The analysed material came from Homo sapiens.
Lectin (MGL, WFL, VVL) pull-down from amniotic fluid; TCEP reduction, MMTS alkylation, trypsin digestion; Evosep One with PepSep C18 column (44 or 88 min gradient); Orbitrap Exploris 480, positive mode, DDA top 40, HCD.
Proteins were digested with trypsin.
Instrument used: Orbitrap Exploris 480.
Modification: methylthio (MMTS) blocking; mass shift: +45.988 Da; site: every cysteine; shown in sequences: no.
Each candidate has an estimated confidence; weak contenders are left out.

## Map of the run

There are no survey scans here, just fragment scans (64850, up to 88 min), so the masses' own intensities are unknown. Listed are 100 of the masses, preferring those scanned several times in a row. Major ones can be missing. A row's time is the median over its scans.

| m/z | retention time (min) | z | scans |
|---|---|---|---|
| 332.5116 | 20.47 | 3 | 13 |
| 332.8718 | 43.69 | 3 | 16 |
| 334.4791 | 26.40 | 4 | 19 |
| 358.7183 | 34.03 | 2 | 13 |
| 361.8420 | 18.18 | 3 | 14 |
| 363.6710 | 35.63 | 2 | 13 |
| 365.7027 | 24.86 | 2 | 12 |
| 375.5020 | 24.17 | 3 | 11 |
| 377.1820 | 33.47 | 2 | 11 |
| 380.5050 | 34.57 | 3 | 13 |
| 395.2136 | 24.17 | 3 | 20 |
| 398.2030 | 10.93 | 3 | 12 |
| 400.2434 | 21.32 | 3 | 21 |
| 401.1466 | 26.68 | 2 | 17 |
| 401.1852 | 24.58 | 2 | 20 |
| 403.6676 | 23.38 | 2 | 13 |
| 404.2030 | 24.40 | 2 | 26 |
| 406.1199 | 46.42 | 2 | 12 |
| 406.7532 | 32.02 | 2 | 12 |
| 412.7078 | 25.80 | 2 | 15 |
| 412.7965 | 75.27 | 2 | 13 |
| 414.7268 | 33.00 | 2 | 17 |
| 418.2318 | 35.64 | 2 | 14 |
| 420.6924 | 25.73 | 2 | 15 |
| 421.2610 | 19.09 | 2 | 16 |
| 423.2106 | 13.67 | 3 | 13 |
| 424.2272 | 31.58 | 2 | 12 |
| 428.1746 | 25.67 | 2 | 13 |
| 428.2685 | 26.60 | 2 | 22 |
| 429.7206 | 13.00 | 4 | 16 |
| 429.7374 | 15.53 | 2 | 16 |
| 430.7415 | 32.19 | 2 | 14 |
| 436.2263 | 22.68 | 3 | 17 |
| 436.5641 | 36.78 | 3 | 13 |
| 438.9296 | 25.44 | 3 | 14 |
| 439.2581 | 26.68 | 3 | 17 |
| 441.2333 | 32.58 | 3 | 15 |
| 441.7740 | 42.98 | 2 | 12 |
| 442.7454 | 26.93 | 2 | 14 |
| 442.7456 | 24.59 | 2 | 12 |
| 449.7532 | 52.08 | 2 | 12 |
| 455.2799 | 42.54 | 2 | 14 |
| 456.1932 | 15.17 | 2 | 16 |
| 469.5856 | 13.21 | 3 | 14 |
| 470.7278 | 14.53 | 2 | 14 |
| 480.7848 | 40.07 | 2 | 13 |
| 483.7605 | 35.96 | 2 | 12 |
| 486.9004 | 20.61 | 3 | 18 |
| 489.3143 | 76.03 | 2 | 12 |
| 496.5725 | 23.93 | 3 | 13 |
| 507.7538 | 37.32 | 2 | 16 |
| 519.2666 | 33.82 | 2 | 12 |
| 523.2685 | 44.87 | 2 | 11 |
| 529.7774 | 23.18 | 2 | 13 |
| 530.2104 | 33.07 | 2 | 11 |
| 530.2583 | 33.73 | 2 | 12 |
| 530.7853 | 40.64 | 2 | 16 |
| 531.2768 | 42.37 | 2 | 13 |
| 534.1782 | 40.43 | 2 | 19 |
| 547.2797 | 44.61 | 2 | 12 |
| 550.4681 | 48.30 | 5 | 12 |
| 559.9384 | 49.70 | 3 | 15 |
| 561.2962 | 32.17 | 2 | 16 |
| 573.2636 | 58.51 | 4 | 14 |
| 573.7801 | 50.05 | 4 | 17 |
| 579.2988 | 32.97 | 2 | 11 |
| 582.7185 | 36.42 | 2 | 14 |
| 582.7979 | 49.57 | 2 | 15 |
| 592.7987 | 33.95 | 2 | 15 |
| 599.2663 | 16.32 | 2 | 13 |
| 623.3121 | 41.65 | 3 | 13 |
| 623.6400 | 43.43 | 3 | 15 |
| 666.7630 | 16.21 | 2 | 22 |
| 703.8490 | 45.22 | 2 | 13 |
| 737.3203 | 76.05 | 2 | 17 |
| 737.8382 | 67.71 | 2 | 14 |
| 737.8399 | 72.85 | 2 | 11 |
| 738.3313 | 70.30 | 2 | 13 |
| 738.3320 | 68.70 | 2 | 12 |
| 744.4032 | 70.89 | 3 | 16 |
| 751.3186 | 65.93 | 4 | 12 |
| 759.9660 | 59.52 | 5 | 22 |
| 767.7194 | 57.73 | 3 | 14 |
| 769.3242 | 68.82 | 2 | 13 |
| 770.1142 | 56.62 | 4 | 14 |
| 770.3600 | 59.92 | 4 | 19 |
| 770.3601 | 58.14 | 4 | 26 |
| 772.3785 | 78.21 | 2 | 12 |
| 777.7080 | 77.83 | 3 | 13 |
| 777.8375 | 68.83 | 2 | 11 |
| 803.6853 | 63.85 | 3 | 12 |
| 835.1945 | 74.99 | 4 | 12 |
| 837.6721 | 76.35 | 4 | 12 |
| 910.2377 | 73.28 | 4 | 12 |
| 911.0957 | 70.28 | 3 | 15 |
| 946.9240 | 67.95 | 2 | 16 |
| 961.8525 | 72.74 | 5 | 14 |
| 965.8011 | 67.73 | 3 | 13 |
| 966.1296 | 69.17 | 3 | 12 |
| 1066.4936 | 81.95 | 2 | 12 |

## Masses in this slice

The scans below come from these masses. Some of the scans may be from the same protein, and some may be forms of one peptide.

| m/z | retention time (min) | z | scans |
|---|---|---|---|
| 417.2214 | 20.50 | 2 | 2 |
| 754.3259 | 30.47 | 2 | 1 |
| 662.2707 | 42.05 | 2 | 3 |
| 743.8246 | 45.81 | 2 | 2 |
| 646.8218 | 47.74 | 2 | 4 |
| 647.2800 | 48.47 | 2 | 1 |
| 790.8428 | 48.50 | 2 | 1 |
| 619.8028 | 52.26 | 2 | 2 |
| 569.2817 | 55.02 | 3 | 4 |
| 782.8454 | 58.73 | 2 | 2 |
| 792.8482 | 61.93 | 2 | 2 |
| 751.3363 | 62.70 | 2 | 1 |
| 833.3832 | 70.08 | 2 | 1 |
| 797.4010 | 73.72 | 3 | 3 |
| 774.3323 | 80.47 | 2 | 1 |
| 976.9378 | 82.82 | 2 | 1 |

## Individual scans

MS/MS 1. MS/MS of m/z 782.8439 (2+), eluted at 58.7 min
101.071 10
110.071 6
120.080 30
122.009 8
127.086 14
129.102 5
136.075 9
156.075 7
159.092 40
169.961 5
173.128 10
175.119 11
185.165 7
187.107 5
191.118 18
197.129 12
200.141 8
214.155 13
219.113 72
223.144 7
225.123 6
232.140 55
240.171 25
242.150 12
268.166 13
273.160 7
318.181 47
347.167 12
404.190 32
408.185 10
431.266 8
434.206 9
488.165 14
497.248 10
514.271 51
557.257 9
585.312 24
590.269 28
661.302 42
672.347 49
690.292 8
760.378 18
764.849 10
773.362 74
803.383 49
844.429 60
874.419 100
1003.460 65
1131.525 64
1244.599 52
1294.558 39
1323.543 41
First choice: QLGCGWAMSAPGNAR [99%]
Annotated peaks:
874.419 y9
514.271 y5
803.383 y8
672.347 y7
1323.543 y13
159.092 imm(W)
585.312 y6
488.165 b5-NH3
214.155 a2
242.150 b2
175.119 y1
101.071 a1
497.248 y5-NH3
225.123 b2-NH3

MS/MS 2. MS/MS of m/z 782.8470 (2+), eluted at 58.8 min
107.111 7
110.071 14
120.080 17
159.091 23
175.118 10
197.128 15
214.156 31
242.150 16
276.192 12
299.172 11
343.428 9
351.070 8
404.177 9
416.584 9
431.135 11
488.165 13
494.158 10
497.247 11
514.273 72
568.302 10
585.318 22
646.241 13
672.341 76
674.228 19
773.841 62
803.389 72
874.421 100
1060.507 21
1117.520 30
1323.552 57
The same precursor as scan 1 and at about the same time. Shared peaks include scan 1's b2, y1, y5, y6, y7, y8, y9 and y13.
First choice: QLGCGWAMSAPGNAR [99%]
Annotated peaks:
874.421 y9
672.341 y7
514.273 y5
803.389 y8
773.841 p-H2O^2
1323.552 y13
214.156 a2
1117.520 y11
159.091 imm(W)
585.318 y6
1060.507 y10
242.150 b2
488.165 b5-NH3
431.135 b4-NH3
299.172 b3
497.247 y5-NH3
175.118 y1

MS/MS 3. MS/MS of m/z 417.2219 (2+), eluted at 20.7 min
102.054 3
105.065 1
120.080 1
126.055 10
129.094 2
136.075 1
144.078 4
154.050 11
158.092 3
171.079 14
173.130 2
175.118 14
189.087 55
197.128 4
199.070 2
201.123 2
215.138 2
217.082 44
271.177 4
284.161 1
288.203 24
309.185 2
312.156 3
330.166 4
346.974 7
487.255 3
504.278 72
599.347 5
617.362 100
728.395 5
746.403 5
First choice: SEISELR [60%] / SEITDLR [40%]
The fragments do not clearly separate these candidates.
Annotated peaks for the leading candidate:
617.362 y5
504.278 y4
189.087 a2
217.082 b2
288.203 y2
175.118 y1
599.347 y5-H2O
728.395 y6-H2O
746.403 y6
271.177 y2-NH3
330.166 b3
102.054 imm(E)
487.255 y4-NH3
312.156 b3-H2O
158.092 y1-NH3
309.185 y5^2
201.123 internal IS
173.130 internal IS-CO
199.070 b2-H2O

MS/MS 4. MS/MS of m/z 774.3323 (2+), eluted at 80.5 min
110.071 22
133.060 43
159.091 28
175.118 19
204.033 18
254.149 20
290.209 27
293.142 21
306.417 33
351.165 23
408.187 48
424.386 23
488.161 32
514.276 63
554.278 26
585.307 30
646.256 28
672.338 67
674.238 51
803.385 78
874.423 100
Against scan 1, this peptide measures about 17.02 Da lighter. Shared peaks include that scan's y1, y5, y6, y7, y8 and y9.
First choice: (pyro)-QLGCGWAMSAPGNAR [99%]
Annotated peaks:
874.423 y9
803.385 y8
672.338 y7
514.276 y5
674.238 b6
488.161 b5
585.307 y6
159.091 imm(W)
254.149 a3
175.118 y1

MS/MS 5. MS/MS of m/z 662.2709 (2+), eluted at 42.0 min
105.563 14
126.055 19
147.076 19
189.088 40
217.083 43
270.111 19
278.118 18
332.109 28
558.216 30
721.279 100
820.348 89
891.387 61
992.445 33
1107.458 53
First choice: SEDTAVYYCAR [99%]
Annotated peaks:
721.279 y5
820.348 y6
891.387 y7
1107.458 y9
217.083 b2
189.088 a2
558.216 y4
332.109 b3

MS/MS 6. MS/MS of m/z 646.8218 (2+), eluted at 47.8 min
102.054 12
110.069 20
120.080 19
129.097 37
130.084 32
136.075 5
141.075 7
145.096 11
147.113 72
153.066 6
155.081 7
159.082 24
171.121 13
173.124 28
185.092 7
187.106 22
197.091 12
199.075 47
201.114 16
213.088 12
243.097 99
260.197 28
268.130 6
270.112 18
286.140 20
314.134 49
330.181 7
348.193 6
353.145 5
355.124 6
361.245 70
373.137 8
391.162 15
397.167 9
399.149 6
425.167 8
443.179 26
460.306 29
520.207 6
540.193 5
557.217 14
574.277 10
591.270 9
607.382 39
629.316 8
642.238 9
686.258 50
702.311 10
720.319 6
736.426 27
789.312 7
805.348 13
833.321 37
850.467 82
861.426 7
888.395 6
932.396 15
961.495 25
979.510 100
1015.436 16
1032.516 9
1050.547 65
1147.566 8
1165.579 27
First choice: (+26)-TGETNDFELLK [85%] / anything else [15%]
Annotated peaks:
979.510 y8
147.113 y1
314.134 b3
260.197 y2
1165.579 y10
961.495 y8-H2O
286.140 a3
120.080 imm(F)
1015.436 b9-H2O
102.054 imm(E)
1147.566 y10-H2O
185.092 b2

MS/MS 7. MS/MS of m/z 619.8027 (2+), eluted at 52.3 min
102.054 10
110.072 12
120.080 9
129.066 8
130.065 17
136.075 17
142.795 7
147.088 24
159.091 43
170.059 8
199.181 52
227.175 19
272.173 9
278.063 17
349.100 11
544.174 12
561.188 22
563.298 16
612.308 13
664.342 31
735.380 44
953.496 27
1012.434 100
First choice: LICQATGFSPR [99%]
Annotated peaks:
1012.434 y9
199.181 a2
735.380 y7
664.342 y6
227.175 b2
278.063 internal CQ
563.298 y5
349.100 internal CQA
120.080 imm(F)
272.173 y2

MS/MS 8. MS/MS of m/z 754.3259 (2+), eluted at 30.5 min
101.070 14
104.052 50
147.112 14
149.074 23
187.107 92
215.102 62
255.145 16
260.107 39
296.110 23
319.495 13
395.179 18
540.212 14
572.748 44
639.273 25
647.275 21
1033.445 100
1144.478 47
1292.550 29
First choice: DVMQGTDEHVVCK selected as M+1 [90%]
Annotated peaks:
1033.445 y9
187.107 a2
215.102 b2
104.052 imm(M)
1144.478 y10-NH3
572.748 y10-NH3^2
260.107 internal MQ
1292.550 y11
296.110 y2
395.179 y3
147.112 y1
101.070 imm(Q)

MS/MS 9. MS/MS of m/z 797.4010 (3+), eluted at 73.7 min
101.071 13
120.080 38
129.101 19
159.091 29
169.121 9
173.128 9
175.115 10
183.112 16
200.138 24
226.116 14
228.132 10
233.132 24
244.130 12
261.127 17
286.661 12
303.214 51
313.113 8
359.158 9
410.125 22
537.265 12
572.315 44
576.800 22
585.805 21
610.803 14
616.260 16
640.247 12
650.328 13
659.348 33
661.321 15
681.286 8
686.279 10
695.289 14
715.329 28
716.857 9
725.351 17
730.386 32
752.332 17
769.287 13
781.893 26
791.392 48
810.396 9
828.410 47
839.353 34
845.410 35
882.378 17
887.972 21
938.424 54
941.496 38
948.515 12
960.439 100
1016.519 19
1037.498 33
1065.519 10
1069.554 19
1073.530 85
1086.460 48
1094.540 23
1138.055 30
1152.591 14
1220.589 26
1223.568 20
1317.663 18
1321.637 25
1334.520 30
First choice: DKDQEVLLQTFLDDASPGDKR [99%]
Annotated peaks:
960.439 y9
1073.530 y10
303.214 y2
791.392 p-H2O^3
828.410 b7
572.315 y5
120.080 imm(F)
941.496 b8
845.410 y8
659.348 y6
730.386 y7
715.329 b6
1220.589 y11
781.893 y14^2
1321.637 y12
576.800 b10-H2O^2
887.972 y16^2
585.805 b10^2
1016.519 y18^2
1069.554 b9
1317.663 b11
725.351 y13^2
616.260 b5
661.321 y12^2
610.803 y11^2
1152.591 b10-H2O
226.116 b2-H2O
101.071 imm(Q)
650.328 b11-H2O^2
286.661 y5^2
244.130 b2
537.265 y10^2
1065.519 y19-NH3^2
359.158 b3
810.396 b7-H2O

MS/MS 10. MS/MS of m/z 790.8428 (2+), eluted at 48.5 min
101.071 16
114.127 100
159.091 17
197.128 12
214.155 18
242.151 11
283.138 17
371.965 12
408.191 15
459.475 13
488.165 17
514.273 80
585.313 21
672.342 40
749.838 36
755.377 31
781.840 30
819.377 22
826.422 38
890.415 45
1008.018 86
Compared with scan 2, the neutral mass is about 15.99 Da heavier. Shared peaks include that scan's b2, y5, y6 and y7. Moved by the same mass: that scan's y8 to 819.377, y9 to 890.415.
First choice: QLGCGWAM(ox)SAPGNAR [90%]
Annotated peaks:
514.273 y5
890.415 y9
672.342 y7
826.422 y9-CH4SO
755.377 y8-CH4SO
781.840 p-H2O^2
819.377 y8
585.313 y6
214.155 a2
488.165 b5-NH3
159.091 imm(W)
101.071 a1
242.151 b2

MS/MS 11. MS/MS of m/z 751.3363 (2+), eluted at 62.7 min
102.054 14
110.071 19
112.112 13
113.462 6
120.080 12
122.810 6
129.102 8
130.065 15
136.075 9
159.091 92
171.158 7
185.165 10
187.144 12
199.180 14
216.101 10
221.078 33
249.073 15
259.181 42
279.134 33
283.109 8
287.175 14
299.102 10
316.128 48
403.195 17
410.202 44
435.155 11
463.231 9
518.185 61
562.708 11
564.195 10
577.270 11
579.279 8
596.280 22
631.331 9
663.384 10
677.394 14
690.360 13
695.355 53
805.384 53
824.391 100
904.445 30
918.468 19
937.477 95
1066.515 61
First choice: CVWEIEVNSGYR selected as M+1 [99%]
Annotated peaks:
824.391 y7
937.477 y8
159.091 imm(W)
1066.515 y9
695.355 y6
316.128 internal WE
221.078 a2
596.280 y5
249.073 b2
102.054 imm(E)
435.155 b3
564.195 b4
136.075 imm(Y)

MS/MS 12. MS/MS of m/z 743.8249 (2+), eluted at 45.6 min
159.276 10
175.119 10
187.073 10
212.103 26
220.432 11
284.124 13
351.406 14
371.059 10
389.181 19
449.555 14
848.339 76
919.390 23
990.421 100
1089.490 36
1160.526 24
First choice: NPDAVAAPYCYTR [99%]
Annotated peaks:
990.421 y8
848.339 y6
1089.490 y9
212.103 b2
1160.526 y10
919.390 y7
284.124 internal PDA
175.119 y1
187.073 internal DA

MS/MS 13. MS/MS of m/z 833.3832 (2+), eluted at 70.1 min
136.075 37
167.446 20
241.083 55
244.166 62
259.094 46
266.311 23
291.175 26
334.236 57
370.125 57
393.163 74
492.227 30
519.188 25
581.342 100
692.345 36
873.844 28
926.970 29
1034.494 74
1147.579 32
First choice: EEEMLENVSLVCPK [99%]
Annotated peaks:
1034.494 y9
393.163 y3
244.166 y2
370.125 b3-H2O
241.083 b2-H2O
259.094 b2
692.345 y6
1147.579 y10
492.227 y4

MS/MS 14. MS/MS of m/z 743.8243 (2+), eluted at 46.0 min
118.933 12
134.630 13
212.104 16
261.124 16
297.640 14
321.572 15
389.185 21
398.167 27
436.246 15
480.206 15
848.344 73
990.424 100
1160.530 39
The same precursor as scan 12 and at about the same time. Shared peaks include scan 12's b2, y6, y8 and y10.
First choice: NPDAVAAPYCYTR [90%]
Annotated peaks:
990.424 y8
848.344 y6
1160.530 y10
398.167 b4
212.104 b2
261.124 internal PY
480.206 b5-NH3

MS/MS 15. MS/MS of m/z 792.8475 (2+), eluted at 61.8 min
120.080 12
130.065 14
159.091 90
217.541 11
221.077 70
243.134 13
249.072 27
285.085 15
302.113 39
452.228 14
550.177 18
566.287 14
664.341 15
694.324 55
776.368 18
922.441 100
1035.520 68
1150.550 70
First choice: CVWDIEVQNNYR [99%]
Annotated peaks:
922.441 y7
159.091 imm(W)
1150.550 y9
221.077 a2
1035.520 y8
694.324 y5
302.113 internal WD
249.072 b2
550.177 b4
776.368 y6-NH3
452.228 y3
243.134 internal IE

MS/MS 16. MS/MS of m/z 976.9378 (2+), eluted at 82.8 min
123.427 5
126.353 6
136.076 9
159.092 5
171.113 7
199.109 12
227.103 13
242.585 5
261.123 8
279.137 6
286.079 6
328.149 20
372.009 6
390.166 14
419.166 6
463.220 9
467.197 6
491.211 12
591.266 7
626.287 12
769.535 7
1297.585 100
First choice: TPEYYPNAGLIMNYCR selected as M+2 [80%] / anything else [20%]
Annotated peaks:
1297.585 y11
328.149 b3
390.166 internal PEY
227.103 internal PE
199.109 b2
491.211 b4
136.076 imm(Y)
463.220 a4
261.123 internal YP
171.113 a2

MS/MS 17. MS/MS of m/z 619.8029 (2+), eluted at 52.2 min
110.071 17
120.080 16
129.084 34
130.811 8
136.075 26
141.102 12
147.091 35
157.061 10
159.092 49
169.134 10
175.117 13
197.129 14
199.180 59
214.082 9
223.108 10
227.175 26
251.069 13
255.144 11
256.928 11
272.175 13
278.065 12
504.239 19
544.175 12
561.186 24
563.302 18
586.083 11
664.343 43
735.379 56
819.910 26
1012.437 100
Same precursor as scan 7 and at about the same time. Recurring here: that scan's b2, y2, y5, y6, y7 and y9.
First choice: LICQATGFSPR [99%]
Annotated peaks:
1012.437 y9
199.180 a2
735.379 y7
664.343 y6
227.175 b2
504.239 b4
563.302 y5
120.080 imm(F)
175.117 y1
272.175 y2
278.065 internal CQ
255.144 y2-NH3

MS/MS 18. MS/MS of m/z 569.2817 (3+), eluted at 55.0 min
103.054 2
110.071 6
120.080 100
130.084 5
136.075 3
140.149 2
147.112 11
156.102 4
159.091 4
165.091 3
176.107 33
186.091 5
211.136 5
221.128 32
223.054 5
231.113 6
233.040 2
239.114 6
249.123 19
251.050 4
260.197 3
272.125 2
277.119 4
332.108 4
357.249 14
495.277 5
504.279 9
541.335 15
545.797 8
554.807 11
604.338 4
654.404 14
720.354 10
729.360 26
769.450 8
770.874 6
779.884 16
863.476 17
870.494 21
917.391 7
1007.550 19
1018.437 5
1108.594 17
First choice: FTCTVTHTDLPSPLK [99%]
Annotated peaks:
120.080 imm(F)
221.128 a2
729.360 y13^2
870.494 y8
249.123 b2
1007.550 y9
1108.594 y10
779.884 y14^2
541.335 y5
357.249 y3
147.112 y1
554.807 y10^2
720.354 y13-H2O^2
504.279 y9^2
545.797 y10-H2O^2
769.450 y7
231.113 b2-H2O
110.071 imm(H)
770.874 y14-H2O^2
239.114 internal TH
130.084 y1-NH3
495.277 y9-H2O^2
251.050 internal TC
604.338 y11^2
260.197 y2
233.040 internal TC-H2O

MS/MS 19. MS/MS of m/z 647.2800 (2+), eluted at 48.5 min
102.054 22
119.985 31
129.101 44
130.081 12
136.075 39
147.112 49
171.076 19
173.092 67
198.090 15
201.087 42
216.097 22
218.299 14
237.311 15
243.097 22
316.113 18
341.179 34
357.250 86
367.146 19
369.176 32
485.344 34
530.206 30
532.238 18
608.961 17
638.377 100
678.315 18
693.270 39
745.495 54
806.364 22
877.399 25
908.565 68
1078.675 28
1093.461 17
First choice: AEDTALYYCAK [99%]
Annotated peaks:
173.092 a2
147.112 y1
129.101 y1-H2O
201.087 b2
693.270 y5
136.075 imm(Y)
530.206 y4
877.399 y7
806.364 y6
102.054 imm(E)
367.146 y3
316.113 b3
1093.461 y9

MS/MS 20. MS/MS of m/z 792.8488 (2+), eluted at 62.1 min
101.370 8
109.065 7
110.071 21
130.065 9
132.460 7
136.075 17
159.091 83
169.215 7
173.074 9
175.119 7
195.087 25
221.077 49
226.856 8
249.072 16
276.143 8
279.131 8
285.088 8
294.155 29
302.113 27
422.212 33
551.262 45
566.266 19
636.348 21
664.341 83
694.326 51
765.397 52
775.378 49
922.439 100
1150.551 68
The same precursor as scan 15 and at about the same time. Recurring here: scan 15's b2, y5, y7 and y9.
First choice: CVWDIEVQNNYR [99%]
Annotated peaks:
922.439 y7
159.091 imm(W)
1150.551 y9
694.326 y5
221.077 a2
302.113 internal WD
566.266 y4
136.075 imm(Y)
249.072 b2
175.119 y1

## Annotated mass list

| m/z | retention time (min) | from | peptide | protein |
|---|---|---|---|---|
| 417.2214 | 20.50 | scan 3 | SEISELR (uncertain) | KRT14 (or a close relative), a contaminant, if the peptide is right |
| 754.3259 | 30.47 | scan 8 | DVMQGTDEHVVCK selected as M+1 | IGHM |
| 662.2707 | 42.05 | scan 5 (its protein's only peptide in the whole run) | SEDTAVYYCAR | IGHV1-69D (or a close relative) (rests on one peptide) |
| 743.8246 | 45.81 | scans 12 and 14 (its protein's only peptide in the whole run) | NPDAVAAPYCYTR | LPA (rests on one peptide) |
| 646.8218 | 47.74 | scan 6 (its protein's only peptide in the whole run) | (+26)-TGETNDFELLK | RRN3P2 (rests on one peptide) |
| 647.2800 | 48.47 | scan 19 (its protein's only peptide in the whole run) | AEDTALYYCAK | IGHV3-43D (or a close relative) (rests on one peptide) |
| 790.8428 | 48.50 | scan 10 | QLGCGWAM(ox)SAPGNAR | DMBT1 |
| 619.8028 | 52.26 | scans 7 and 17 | LICQATGFSPR | IGHM (or a close relative) |
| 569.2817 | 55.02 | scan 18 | FTCTVTHTDLPSPLK | IGHM (or a close relative) |
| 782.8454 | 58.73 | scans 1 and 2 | QLGCGWAMSAPGNAR | DMBT1 |
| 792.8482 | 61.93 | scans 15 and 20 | CVWDIEVQNNYR | DMBT1 |
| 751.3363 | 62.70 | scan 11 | CVWEIEVNSGYR selected as M+1 | DMBT1 |
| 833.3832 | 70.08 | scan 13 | EEEMLENVSLVCPK | APOB |
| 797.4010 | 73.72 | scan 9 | DKDQEVLLQTFLDDASPGDKR | APOB |
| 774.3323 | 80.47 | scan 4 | (pyro)-QLGCGWAMSAPGNAR | DMBT1 |
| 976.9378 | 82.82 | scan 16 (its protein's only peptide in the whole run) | TPEYYPNAGLIMNYCR selected as M+2 (uncertain) | LPA, if the peptide is right (rests on one peptide) |

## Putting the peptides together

- Scans 1, 2, 4, 10, 11, 15 and 20: 3 peptides of Scavenger receptor cysteine-rich domain-containing protein DMBT1 (DMBT1, Q9UGM3). These scans cover residues 1033-1047, 1792-1803 and 2034-2045 of its 2413 residues.
- Scans 7, 8, 17 and 18: 3 peptides of Immunoglobulin heavy constant mu (IGHM, P01871). These scans cover residues 77-89, 132-142 and 301-315 of its 474 residues. 2 of the peptides could also come from a close relative.
- Scans 9 and 13: 2 peptides of Apolipoprotein B-100 (APOB, P04114). These scans cover residues 28-41 and 538-558 of its 4563 residues.